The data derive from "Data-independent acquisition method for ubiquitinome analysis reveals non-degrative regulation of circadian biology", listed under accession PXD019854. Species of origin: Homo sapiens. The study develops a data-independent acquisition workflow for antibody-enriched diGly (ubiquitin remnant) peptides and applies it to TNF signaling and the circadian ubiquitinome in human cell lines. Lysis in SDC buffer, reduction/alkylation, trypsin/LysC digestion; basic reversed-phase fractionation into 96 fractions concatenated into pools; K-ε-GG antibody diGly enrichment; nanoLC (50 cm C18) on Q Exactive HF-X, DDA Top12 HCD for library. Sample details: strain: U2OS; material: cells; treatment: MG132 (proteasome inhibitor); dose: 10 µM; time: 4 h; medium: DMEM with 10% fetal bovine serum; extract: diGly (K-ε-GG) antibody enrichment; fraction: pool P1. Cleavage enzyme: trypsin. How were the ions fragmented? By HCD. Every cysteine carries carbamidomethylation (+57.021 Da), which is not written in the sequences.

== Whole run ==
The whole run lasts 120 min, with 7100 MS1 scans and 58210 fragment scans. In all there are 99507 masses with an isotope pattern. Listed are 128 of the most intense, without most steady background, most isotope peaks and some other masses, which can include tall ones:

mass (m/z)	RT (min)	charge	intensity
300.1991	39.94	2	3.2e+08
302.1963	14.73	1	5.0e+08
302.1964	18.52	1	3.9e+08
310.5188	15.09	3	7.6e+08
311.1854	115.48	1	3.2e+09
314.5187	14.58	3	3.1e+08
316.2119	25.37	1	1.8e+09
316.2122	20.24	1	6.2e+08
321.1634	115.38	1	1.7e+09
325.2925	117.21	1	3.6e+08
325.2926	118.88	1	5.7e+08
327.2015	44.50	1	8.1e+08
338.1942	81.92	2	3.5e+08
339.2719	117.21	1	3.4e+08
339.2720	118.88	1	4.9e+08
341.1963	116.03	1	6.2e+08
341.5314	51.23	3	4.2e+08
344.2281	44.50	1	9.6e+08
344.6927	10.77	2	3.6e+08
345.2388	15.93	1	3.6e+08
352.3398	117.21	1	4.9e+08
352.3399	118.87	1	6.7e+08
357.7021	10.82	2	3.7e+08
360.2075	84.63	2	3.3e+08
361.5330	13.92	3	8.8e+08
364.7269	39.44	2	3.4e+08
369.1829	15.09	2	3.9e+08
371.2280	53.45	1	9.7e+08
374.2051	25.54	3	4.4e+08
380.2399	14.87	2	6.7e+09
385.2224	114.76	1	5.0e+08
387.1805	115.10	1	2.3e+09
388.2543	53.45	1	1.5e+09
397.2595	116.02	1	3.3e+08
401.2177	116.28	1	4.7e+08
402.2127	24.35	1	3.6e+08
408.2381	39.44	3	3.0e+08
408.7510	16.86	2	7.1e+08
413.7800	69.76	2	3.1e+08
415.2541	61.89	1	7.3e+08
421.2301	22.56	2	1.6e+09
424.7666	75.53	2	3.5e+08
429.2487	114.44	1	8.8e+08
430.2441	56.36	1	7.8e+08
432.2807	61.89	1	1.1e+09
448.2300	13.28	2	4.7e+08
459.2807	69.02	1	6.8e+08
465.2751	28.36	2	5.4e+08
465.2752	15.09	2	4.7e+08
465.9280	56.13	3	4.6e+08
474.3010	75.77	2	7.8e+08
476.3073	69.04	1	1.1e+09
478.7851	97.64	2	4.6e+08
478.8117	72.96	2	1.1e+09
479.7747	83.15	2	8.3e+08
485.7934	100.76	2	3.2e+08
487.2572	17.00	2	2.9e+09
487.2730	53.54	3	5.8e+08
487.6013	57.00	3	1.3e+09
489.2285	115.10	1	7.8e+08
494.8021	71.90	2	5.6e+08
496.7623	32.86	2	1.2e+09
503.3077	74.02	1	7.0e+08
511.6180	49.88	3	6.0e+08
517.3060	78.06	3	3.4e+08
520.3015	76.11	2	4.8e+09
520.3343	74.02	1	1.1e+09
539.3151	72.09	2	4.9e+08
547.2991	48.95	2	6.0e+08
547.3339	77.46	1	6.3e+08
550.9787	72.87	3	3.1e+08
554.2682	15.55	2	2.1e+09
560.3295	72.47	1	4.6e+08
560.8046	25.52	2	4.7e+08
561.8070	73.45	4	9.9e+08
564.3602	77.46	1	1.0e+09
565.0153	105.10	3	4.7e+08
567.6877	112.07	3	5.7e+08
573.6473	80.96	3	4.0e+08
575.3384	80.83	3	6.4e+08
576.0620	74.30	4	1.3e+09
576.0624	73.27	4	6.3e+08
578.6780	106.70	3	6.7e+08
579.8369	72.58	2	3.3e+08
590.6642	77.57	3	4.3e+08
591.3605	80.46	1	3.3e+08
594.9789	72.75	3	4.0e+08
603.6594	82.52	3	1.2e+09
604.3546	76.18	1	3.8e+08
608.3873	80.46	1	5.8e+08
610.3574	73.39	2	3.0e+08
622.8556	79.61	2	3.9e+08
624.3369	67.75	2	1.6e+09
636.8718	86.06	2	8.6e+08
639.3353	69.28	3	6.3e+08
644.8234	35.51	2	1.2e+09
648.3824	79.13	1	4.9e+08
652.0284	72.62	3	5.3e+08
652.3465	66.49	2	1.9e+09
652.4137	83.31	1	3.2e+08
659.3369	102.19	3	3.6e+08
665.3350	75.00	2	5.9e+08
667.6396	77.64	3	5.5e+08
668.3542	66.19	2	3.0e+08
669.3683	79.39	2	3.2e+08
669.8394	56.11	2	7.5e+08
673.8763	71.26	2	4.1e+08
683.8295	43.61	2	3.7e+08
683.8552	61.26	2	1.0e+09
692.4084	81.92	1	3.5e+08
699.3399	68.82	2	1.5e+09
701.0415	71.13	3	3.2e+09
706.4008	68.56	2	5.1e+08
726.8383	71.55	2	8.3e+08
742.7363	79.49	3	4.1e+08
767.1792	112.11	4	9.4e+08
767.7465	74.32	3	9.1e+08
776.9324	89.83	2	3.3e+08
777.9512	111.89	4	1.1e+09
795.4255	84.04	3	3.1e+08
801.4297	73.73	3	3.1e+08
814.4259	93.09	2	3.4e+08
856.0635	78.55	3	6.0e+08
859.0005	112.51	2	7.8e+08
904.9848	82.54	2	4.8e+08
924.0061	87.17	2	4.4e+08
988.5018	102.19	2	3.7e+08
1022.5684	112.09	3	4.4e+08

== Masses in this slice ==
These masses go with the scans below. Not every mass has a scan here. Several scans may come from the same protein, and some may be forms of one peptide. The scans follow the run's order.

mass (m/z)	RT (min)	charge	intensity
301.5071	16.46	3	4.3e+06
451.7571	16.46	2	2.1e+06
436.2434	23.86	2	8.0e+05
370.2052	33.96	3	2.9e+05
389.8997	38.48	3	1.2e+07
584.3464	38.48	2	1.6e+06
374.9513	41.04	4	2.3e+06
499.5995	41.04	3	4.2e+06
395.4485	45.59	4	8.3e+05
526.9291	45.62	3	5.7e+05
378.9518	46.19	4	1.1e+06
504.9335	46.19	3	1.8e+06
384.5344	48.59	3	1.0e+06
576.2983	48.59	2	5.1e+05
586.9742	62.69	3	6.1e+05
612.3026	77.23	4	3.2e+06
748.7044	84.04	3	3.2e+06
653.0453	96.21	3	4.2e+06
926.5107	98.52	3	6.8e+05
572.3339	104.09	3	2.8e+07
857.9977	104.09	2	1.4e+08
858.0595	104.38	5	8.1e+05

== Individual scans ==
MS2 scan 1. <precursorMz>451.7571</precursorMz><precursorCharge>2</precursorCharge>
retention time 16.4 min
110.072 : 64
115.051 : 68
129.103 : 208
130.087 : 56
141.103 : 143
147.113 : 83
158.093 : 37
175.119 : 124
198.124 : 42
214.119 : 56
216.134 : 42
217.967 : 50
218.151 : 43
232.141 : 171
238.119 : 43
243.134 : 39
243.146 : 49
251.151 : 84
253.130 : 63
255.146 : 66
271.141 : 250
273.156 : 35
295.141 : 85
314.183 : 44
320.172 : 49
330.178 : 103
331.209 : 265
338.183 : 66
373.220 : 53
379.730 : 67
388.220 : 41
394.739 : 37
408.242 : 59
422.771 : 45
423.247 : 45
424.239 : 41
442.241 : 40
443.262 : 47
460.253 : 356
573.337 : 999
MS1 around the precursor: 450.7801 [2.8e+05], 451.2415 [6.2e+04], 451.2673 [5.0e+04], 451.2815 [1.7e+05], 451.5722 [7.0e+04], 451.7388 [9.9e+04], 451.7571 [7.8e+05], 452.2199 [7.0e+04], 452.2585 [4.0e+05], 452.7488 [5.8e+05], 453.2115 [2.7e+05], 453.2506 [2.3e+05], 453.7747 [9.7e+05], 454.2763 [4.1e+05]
Sequences that fit:
  SK(gg)LEVGR, near certain, 99%
Source protein: Protein BUD31 homolog (BUD31, P41223)
Identified fragments: {"158.09": "y1-NH3", "175.12": "y1", "232.14": "y2", "243.13": "int LE", "314.18": "y3-NH3", "330.18": "b2", "331.21": "y3", "408.24": "y6++", "442.24": "y4-H2O", "443.26": "b3", "460.25": "y4", "573.34": "y5"}

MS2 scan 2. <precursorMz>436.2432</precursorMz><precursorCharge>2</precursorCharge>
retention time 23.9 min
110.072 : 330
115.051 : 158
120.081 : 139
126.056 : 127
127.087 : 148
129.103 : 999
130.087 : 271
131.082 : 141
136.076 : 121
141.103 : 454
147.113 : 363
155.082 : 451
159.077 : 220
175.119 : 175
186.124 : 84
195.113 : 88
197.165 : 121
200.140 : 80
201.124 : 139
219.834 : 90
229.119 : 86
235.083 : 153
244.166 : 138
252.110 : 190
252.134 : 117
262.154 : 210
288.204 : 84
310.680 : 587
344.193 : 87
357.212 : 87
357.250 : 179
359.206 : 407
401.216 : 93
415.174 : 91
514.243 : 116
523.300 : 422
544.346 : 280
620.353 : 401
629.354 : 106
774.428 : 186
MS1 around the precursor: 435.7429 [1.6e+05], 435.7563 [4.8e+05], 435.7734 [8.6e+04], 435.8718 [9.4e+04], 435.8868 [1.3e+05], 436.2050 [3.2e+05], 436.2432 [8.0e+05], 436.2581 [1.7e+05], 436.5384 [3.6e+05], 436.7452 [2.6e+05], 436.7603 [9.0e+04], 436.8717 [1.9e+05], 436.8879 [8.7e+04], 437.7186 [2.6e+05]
Sequences that fit:
  GPPPPPPGR, very likely, 95%
Source protein: Heterogeneous nuclear ribonucleoprotein K (HNRNPK, P61978)
Identified fragments: {"127.09": "a2", "155.08": "b2", "175.12": "y1", "252.13": "b3", "262.15": "y5++", "310.68": "y6++", "359.21": "y7++", "523.30": "y5", "620.35": "y6"}

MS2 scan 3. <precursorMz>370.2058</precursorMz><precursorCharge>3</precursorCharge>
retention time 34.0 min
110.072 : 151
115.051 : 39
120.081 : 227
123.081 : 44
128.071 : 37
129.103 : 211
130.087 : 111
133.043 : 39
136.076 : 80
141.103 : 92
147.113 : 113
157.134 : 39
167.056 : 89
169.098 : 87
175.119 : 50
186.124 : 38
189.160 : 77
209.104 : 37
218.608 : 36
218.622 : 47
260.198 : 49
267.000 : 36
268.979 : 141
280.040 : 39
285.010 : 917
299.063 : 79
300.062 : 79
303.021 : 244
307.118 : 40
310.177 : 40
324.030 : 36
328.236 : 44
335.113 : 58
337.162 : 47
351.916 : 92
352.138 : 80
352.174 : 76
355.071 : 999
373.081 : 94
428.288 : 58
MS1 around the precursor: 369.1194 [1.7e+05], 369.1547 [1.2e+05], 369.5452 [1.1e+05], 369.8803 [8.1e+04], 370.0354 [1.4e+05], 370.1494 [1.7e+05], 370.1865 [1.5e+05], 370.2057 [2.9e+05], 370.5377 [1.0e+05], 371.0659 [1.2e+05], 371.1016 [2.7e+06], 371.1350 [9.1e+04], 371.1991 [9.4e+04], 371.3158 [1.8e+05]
Sequences that fit:
  AHQLCAPALK, toss-up, 45%
  none of these, toss-up, 55%
Source protein: Isoform 2 of DNA-directed RNA polymerase II subunit RPB11-b1 (POLR2J2, Q9GZM3-2), if the peptide is right
Identified fragments: {"110.07": "imm(H)", "129.10": "y1-H2O", "130.09": "y1-NH3", "133.04": "imm(C(cam))", "147.11": "y1", "209.10": "b2", "260.20": "y2", "337.16": "b3", "428.29": "y4"}

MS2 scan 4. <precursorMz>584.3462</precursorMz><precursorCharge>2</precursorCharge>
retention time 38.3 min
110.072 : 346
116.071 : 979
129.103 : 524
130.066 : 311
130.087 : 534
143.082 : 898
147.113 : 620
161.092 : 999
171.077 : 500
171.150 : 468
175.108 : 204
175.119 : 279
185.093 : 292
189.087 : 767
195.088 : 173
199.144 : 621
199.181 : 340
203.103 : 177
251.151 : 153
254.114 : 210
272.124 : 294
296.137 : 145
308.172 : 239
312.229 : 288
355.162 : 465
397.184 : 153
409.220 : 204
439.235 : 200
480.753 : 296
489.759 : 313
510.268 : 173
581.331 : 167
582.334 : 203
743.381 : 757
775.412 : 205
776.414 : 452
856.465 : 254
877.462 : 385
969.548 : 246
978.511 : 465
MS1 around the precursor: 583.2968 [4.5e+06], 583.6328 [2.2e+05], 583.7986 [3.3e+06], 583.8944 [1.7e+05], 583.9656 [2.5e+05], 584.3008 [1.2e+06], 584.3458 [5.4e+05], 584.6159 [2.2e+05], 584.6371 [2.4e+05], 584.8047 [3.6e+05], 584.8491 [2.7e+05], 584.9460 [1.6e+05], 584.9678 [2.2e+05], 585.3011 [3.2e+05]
Sequences that fit:
  VVLIGGK(gg)PDR, very likely, 90%
Source protein: Heterogeneous nuclear ribonucleoprotein K (HNRNPK, P61978)
Identified fragments: {"171.15": "a2", "175.12": "y1", "199.14": "b2", "312.23": "b3", "743.38": "y6", "856.47": "y7", "969.55": "y8"}

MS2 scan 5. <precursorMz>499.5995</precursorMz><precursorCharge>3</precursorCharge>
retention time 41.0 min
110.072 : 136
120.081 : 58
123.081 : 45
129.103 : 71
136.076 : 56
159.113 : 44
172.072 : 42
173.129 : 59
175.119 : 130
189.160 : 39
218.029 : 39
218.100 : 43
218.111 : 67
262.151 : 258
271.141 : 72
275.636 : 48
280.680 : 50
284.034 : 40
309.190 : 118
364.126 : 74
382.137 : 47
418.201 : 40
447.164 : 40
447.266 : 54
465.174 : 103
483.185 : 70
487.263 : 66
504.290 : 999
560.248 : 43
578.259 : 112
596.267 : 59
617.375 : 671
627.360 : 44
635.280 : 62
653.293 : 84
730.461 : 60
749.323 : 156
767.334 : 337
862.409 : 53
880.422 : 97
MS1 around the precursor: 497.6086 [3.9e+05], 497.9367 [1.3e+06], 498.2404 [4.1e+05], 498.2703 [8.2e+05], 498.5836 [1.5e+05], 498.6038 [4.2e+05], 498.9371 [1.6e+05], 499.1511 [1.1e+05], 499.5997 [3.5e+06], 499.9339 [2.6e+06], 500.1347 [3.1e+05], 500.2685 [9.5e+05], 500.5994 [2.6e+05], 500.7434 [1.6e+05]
Sequences that fit:
  EDHTLGNIIK(gg)SR, near certain, 99%
Source protein: Isoform 2 of DNA-directed RNA polymerase II subunit RPB11-b1 (POLR2J2, Q9GZM3-2)
Identified fragments: {"110.07": "imm(H)", "172.07": "int GN", "175.12": "y1", "262.15": "y2", "309.19": "y4++", "364.13": "b3-H2O", "382.14": "b3", "465.17": "b4-H2O", "483.19": "b4", "487.26": "y3-NH3", "504.29": "y3", "578.26": "b5-H2O", "596.27": "b5", "617.38": "y4", "635.28": "b6-H2O", "653.29": "b6", "730.46": "y5", "749.32": "b7-H2O", "767.33": "b7", "862.41": "b8-H2O", "880.42": "b8"}

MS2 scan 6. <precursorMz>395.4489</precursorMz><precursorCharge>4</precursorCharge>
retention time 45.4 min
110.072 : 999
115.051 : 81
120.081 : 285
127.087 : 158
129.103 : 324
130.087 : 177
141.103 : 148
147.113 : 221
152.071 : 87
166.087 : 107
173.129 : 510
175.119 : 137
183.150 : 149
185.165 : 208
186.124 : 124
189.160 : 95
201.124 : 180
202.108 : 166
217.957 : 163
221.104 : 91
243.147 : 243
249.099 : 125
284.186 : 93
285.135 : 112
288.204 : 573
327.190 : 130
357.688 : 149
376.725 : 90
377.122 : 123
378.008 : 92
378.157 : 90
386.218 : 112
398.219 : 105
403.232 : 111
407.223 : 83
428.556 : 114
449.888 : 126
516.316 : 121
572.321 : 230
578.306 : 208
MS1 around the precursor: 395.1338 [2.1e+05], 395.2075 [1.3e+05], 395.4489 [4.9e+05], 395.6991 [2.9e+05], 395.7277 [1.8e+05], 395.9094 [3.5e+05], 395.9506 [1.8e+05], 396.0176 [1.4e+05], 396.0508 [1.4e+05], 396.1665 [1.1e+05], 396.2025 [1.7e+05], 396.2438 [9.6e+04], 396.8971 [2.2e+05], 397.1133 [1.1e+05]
Sequences that fit:
  NVEHM(ox)AEVHIDIR, near certain, 99%
Source protein: Checkpoint protein HUS1 (HUS1, O60921)
Identified fragments: {"110.07": "imm(H)", "175.12": "y1", "186.12": "a2", "288.20": "y2", "327.19": "y5++", "376.73": "y6++", "403.23": "y3", "516.32": "y4"}

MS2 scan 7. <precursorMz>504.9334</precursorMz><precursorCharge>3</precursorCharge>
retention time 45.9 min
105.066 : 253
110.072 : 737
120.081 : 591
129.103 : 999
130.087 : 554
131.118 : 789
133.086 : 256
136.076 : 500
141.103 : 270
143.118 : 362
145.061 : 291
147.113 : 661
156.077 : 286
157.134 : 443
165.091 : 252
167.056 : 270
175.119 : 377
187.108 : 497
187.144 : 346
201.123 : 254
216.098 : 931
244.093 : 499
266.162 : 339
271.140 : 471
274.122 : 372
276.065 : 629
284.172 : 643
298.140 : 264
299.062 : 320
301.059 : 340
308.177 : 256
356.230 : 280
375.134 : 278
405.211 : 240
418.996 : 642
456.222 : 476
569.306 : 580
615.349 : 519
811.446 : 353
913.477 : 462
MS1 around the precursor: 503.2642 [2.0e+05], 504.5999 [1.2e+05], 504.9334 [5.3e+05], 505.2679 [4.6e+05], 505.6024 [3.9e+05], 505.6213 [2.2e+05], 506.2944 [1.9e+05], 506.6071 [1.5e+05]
Sequences that fit:
  LCDVTLK(gg)IGDHK, near certain, 99%
Source protein: Kelch-like protein 18 (KLHL18, O94889)
Identified fragments: {"110.07": "imm(H)", "129.10": "y1-H2O", "130.09": "y1-NH3", "147.11": "y1", "266.16": "y2-H2O", "274.12": "b2", "284.17": "y2", "375.13": "int CDV", "456.22": "y4", "569.31": "y5", "811.45": "y6"}

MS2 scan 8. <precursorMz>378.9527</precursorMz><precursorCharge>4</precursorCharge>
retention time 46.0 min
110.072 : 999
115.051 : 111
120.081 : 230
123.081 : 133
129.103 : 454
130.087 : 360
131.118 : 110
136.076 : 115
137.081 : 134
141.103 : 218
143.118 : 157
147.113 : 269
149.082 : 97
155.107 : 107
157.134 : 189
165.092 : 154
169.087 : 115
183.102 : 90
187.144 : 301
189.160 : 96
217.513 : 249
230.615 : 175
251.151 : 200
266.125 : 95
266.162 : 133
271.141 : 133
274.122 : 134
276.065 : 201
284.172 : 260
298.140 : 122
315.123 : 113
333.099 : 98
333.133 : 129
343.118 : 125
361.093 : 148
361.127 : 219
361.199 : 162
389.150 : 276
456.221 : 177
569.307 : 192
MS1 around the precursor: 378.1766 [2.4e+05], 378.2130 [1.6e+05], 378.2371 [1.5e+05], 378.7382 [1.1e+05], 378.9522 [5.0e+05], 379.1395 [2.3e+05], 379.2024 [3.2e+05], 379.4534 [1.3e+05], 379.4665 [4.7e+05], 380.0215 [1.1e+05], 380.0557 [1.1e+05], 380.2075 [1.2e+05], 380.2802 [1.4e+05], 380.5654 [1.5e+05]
Same neutral mass as scan 7, at another charge and at about the same time. Shared peaks include that scan's b2, y1, y2, y4 and y5.
Sequences that fit:
  LCDVTLK(gg)IGDHK, near certain, 99%
Source protein: Kelch-like protein 18 (KLHL18, O94889)
Identified fragments: {"110.07": "imm(H)", "129.10": "y1-H2O", "130.09": "y1-NH3", "147.11": "y1", "266.16": "y2-H2O", "274.12": "b2", "284.17": "y2", "389.15": "b3", "456.22": "y4", "569.31": "y5"}

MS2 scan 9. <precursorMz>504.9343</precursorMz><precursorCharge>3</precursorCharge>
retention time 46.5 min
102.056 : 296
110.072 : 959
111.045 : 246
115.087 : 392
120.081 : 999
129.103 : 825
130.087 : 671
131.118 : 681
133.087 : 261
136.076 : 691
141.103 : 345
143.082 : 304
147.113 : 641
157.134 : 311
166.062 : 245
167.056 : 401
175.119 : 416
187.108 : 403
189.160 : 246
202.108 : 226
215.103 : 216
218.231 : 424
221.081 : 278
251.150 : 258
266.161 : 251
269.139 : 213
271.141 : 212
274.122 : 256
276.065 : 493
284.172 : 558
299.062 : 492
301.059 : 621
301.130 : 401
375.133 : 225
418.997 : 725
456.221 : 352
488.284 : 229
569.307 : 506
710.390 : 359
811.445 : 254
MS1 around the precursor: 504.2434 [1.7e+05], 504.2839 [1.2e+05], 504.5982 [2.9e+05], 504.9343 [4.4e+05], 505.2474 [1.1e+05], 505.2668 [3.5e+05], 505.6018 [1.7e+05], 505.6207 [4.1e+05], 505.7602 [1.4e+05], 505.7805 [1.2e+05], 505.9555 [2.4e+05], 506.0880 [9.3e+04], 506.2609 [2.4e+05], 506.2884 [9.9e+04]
Same neutral mass as scan 8, in a different charge state and at about the same time. Shared peaks include that scan's b2, y1, y2, y4 and y5.
Sequences that fit:
  LCDVTLK(gg)IGDHK, near certain, 99%
Source protein: Kelch-like protein 18 (KLHL18, O94889)
Identified fragments: {"110.07": "imm(H)", "129.10": "y1-H2O", "130.09": "y1-NH3", "147.11": "y1", "266.16": "y2-H2O", "274.12": "b2", "284.17": "y2", "375.13": "int CDV", "456.22": "y4", "569.31": "y5", "811.45": "y6"}

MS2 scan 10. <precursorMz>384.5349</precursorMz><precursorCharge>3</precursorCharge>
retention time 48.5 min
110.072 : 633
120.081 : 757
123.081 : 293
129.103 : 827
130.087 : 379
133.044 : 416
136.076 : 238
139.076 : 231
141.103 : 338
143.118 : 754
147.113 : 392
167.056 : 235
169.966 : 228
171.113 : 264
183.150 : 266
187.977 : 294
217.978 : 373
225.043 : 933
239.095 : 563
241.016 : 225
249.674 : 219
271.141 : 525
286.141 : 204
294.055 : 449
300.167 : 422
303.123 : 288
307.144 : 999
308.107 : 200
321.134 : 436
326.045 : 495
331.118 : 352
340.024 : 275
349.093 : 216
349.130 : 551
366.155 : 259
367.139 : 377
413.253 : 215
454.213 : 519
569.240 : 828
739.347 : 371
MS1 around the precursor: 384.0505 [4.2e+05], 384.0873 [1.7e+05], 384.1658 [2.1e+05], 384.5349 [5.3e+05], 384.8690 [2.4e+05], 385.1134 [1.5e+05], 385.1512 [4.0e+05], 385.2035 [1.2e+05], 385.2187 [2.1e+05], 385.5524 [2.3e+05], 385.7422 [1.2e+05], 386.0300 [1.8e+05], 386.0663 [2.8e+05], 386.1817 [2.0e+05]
Sequences that fit:
  GK(gg)IGLDFCK, near certain, 99%
Source protein: ATP-dependent RNA helicase DDX3X (DDX3X, O00571) (or a close relative)
Identified fragments: {"120.08": "imm(F)", "129.10": "y1-H2O", "130.09": "y1-NH3", "133.04": "imm(C(cam))", "147.11": "y1", "286.14": "int GLD", "300.17": "b2", "307.14": "y2", "413.25": "b3", "454.21": "y3", "569.24": "y4", "739.35": "y6"}

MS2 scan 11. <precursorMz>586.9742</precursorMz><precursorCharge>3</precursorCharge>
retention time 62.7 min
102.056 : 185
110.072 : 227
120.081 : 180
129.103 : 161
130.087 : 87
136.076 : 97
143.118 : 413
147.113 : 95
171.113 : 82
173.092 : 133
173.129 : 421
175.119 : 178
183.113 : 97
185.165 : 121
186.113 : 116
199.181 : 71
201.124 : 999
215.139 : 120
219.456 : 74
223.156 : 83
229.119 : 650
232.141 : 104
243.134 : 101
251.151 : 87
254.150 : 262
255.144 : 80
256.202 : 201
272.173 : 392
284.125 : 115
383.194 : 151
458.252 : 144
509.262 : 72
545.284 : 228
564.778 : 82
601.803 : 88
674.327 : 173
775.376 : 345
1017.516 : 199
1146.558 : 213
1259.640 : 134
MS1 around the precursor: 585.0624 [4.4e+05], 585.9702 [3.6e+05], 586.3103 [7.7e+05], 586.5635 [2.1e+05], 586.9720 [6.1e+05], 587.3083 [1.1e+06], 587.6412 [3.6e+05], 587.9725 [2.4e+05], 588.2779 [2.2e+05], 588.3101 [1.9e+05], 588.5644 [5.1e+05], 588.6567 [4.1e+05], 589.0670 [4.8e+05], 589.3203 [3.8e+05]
Sequences that fit:
  VEATVIEK(gg)TESWPR, near certain, 99%
Source protein: Large ribosomal subunit protein bL21m (MRPL21, Q7Z2W9)
Identified fragments: {"102.06": "imm(E)", "173.09": "int AT", "175.12": "y1", "201.12": "a2", "215.14": "int IE-CO", "229.12": "b2", "243.13": "int IE", "255.14": "y2-NH3", "272.17": "y2", "383.19": "b4-H2O", "458.25": "y3", "509.26": "y7++", "545.28": "y4", "564.78": "y8-H2O++", "674.33": "y5", "775.38": "y6", "1017.52": "y7", "1146.56": "y8", "1259.64": "y9"}

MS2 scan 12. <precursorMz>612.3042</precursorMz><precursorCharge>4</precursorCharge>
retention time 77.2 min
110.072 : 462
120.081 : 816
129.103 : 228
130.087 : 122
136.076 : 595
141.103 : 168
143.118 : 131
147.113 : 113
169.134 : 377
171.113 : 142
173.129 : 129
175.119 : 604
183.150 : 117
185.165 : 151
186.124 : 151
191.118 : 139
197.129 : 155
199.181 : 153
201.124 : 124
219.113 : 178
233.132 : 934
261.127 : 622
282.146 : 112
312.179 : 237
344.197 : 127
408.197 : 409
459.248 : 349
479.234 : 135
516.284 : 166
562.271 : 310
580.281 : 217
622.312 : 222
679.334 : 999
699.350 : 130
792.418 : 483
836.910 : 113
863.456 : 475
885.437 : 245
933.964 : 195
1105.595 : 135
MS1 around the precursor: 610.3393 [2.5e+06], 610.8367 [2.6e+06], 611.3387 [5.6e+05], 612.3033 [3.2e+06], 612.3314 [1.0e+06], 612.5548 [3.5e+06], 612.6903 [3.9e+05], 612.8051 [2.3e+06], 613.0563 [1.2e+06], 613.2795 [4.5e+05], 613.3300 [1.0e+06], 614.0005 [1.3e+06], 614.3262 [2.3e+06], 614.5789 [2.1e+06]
Sequences that fit:
  M(ox)LFATPPSSTYEK(gg)ALGYFHR, near certain, 99%
Source protein: Regulator of microtubule dynamics protein 1 (RMDN1, Q96DB5)
Identified fragments: {"110.07": "imm(H)", "120.08": "imm(F)", "136.08": "imm(Y)", "143.12": "int LG-CO", "171.11": "int LG", "175.12": "y1", "191.12": "int FA-CO", "197.13": "b2-CH4SO", "219.11": "int FA", "233.13": "a2", "261.13": "b2", "282.15": "int PPS", "312.18": "y2", "344.20": "b3-CH4SO", "408.20": "b3", "459.25": "y3", "479.23": "b4", "516.28": "b5-CH4SO", "562.27": "b5-H2O", "580.28": "b5", "622.31": "y4", "679.33": "y5", "699.35": "y10++", "792.42": "y6", "836.91": "y13++", "863.46": "y7", "885.44": "y14++", "933.96": "y15++", "1105.60": "y8"}

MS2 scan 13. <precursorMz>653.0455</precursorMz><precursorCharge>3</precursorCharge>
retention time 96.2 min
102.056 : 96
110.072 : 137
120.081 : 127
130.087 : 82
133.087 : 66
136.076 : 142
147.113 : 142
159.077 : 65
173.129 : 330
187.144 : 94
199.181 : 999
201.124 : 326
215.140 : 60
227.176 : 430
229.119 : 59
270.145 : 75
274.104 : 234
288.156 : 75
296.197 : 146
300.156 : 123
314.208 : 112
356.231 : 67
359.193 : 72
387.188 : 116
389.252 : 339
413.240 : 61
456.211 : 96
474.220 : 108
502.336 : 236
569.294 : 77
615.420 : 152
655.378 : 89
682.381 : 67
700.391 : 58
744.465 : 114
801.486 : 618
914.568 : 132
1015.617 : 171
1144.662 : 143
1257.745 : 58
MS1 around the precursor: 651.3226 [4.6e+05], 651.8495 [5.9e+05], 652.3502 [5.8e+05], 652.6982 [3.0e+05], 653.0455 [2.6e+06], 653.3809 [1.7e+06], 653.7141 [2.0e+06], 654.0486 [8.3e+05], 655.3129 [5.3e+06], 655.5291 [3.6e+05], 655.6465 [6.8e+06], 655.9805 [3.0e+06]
Sequences that fit:
  ILSISADIETIGEILK(gg)K, near certain, 99%
Source protein: Heterogeneous nuclear ribonucleoprotein K (HNRNPK, P61978)
Identified fragments: {"102.06": "imm(E)", "130.09": "y1-NH3", "147.11": "y1", "159.08": "int SA", "173.13": "int LS-CO", "187.14": "int TI-CO", "199.18": "a2", "201.12": "int LS", "215.14": "int TI", "227.18": "b2", "229.12": "int DI", "270.15": "int SIS-H2O", "274.10": "int SAD", "288.16": "int SIS", "296.20": "b3-H2O", "300.16": "int ADI", "314.21": "b3", "356.23": "int LK(gg)", "359.19": "int SISA", "387.19": "int ISAD", "389.25": "y2", "413.24": "int IGEI", "502.34": "y3", "615.42": "y4", "682.38": "b7-H2O", "700.39": "b7", "744.47": "y5", "801.49": "y6", "914.57": "y7", "1015.62": "y8", "1144.66": "y9", "1257.75": "y10"}

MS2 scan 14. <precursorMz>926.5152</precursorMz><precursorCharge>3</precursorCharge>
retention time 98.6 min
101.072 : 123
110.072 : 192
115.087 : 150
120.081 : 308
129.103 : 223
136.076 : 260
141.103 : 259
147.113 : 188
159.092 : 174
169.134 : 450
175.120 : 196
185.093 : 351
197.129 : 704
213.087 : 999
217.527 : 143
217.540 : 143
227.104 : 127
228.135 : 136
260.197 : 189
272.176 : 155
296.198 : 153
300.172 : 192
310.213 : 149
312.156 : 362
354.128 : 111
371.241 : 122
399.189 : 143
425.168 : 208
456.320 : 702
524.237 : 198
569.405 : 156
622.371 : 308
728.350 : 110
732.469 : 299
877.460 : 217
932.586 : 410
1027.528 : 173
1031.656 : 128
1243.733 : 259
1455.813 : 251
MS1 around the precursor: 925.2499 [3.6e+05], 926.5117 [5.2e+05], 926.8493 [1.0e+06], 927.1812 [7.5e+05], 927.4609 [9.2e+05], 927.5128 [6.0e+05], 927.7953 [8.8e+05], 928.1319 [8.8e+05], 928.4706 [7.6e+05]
Sequences that fit:
  LWK(gg)DLQEPVVPDPDVSIYLPVLK, near certain, 99%
Source protein: Checkpoint protein HUS1 (HUS1, O60921)
Identified fragments: {"101.07": "imm(Q)", "129.10": "y1-H2O", "136.08": "imm(Y)", "147.11": "y1", "159.09": "imm(W)", "260.20": "y2", "272.18": "a2", "296.20": "int PVV", "300.17": "b2", "310.21": "int LPV", "312.16": "int VPD", "399.19": "int PDVS", "425.17": "int PDPD", "456.32": "y4", "524.24": "int PDPDV", "569.41": "y5", "622.37": "y11++", "732.47": "y6", "932.59": "y8", "1027.53": "b7", "1031.66": "y9", "1243.73": "y11", "1455.81": "y13"}

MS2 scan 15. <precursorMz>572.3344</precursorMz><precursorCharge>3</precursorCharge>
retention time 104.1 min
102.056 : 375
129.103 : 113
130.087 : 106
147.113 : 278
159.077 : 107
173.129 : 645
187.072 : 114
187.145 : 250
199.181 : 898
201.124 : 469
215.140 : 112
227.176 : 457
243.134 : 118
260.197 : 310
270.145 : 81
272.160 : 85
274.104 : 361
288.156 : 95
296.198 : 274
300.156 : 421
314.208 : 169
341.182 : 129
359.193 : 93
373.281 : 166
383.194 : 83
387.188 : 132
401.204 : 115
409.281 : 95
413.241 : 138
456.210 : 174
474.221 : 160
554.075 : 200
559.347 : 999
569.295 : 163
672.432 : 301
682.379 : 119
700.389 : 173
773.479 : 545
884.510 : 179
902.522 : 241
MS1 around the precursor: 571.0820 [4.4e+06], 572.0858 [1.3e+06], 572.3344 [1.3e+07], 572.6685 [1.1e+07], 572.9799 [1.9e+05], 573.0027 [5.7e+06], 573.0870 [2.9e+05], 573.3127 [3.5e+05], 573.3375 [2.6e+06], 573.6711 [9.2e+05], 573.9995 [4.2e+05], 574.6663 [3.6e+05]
Against scan 13, the neutral mass is about 242.13 Da lighter. Shared peaks include that scan's b2, b3, b7 and y1. Moved by the same mass: that scan's y3 to 260.20 (y2 here), y4 to 373.28 (y3 here), y6 to 559.35 (y5 here), y7 to 672.43 (y6 here), y8 to 773.48 (y7 here).
Sequences that fit:
  ILSISADIETIGEILK, near certain, 99%
Source protein: Heterogeneous nuclear ribonucleoprotein K (HNRNPK, P61978)
Identified fragments: {"102.06": "imm(E)", "129.10": "y1-H2O", "130.09": "y1-NH3", "147.11": "y1", "159.08": "int SA", "173.13": "int LS-CO", "187.07": "int AD", "187.15": "y3++", "199.18": "a2", "201.12": "int LS", "215.14": "int TI", "227.18": "b2", "243.13": "int IE", "260.20": "y2", "270.15": "int SIS-H2O", "272.16": "int ISA", "274.10": "int SAD", "288.16": "int SIS", "296.20": "b3-H2O", "300.16": "int ADI", "314.21": "b3", "359.19": "int SISA", "373.28": "y3", "387.19": "int ISAD", "401.20": "int ETIG", "409.28": "b4-H2O", "413.24": "int IGEI", "559.35": "y5", "672.43": "y6", "682.38": "b7-H2O", "700.39": "b7", "773.48": "y7", "884.51": "y8-H2O", "902.52": "y8"}

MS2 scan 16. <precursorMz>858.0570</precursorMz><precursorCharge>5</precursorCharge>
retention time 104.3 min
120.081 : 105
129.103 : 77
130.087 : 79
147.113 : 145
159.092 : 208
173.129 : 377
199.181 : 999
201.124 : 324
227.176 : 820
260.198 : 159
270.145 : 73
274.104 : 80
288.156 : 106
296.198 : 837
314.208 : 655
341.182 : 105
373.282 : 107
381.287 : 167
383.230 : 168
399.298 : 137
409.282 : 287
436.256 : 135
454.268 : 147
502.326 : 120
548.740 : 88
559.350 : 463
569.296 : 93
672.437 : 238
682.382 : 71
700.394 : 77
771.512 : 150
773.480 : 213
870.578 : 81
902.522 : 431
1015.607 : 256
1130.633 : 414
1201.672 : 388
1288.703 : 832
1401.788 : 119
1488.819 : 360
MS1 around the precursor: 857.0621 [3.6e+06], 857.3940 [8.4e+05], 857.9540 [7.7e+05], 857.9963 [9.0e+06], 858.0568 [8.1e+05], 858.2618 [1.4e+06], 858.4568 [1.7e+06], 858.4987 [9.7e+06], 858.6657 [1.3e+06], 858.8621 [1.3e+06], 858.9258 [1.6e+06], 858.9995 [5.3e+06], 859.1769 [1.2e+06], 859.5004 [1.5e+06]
Relative to scan 15, this peptide measures about 2571.27 Da heavier. Recurring here: scan 15's y1, y2, y3, y5, y6, y7 and y8.
Sequences that fit:
  NIK(gg)ALRTDYNASVSVPDSSGPERILSISADIETIGEILK, very likely, 90%
Source protein: Heterogeneous nuclear ribonucleoprotein K (HNRNPK, P61978)
Identified fragments: {"129.10": "y1-H2O", "130.09": "y1-NH3", "147.11": "y1", "173.13": "int LS-CO", "199.18": "int IL-CO", "201.12": "int LS", "227.18": "int IL", "260.20": "y2", "270.15": "int SIS-H2O", "274.10": "int SAD", "288.16": "int SIS", "296.20": "int ILS-H2O", "314.21": "int ILS", "373.28": "y3", "383.23": "int VSVP", "502.33": "y4", "559.35": "y5", "672.44": "y6", "773.48": "y7", "902.52": "y8", "1015.61": "y9", "1130.63": "y10", "1201.67": "y11", "1288.70": "y12", "1401.79": "y13", "1488.82": "y14"}

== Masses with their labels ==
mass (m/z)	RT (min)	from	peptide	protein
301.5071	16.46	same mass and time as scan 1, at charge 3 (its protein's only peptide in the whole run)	SK(gg)LEVGR	BUD31 (rests on one peptide)
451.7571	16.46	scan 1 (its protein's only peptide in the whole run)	SK(gg)LEVGR	BUD31 (rests on one peptide)
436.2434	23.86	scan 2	GPPPPPPGR	HNRNPK
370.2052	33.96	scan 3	AHQLCAPALK (only a guess)	POLR2J2, if the peptide is right
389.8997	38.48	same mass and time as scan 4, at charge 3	VVLIGGK(gg)PDR	HNRNPK
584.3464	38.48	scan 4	VVLIGGK(gg)PDR	HNRNPK
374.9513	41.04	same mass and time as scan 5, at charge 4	EDHTLGNIIK(gg)SR	POLR2J2
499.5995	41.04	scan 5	EDHTLGNIIK(gg)SR	POLR2J2
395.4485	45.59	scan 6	NVEHM(ox)AEVHIDIR	HUS1
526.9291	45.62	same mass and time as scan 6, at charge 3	NVEHM(ox)AEVHIDIR	HUS1
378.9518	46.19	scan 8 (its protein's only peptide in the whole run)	LCDVTLK(gg)IGDHK	KLHL18 (rests on one peptide)
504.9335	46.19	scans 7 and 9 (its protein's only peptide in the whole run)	LCDVTLK(gg)IGDHK	KLHL18 (rests on one peptide)
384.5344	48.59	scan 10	GK(gg)IGLDFCK	DDX3X (or a close relative)
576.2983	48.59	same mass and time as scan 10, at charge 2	GK(gg)IGLDFCK	DDX3X (or a close relative)
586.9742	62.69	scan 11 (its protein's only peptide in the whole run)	VEATVIEK(gg)TESWPR	MRPL21 (rests on one peptide)
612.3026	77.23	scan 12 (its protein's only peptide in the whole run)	M(ox)LFATPPSSTYEK(gg)ALGYFHR	RMDN1 (rests on one peptide)
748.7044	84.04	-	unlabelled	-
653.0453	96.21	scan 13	ILSISADIETIGEILK(gg)K	HNRNPK
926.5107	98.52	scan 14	LWK(gg)DLQEPVVPDPDVSIYLPVLK	HUS1
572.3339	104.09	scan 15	ILSISADIETIGEILK	HNRNPK
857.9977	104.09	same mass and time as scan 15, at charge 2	ILSISADIETIGEILK	HNRNPK
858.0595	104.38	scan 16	NIK(gg)ALRTDYNASVSVPDSSGPERILSISADIETIGEILK	HNRNPK

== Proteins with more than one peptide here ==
- Scans 2, 4, 13, 15 and 16: 5 peptides of Heterogeneous nuclear ribonucleoprotein K (HNRNPK, P61978). These scans cover residues 64-103, 192-201 and 288-296 of its 463 residues.
- Scans 6 and 14: 2 peptides of Checkpoint protein HUS1 (HUS1, O60921). These scans cover residues 142-164 and 223-235 of its 280 residues.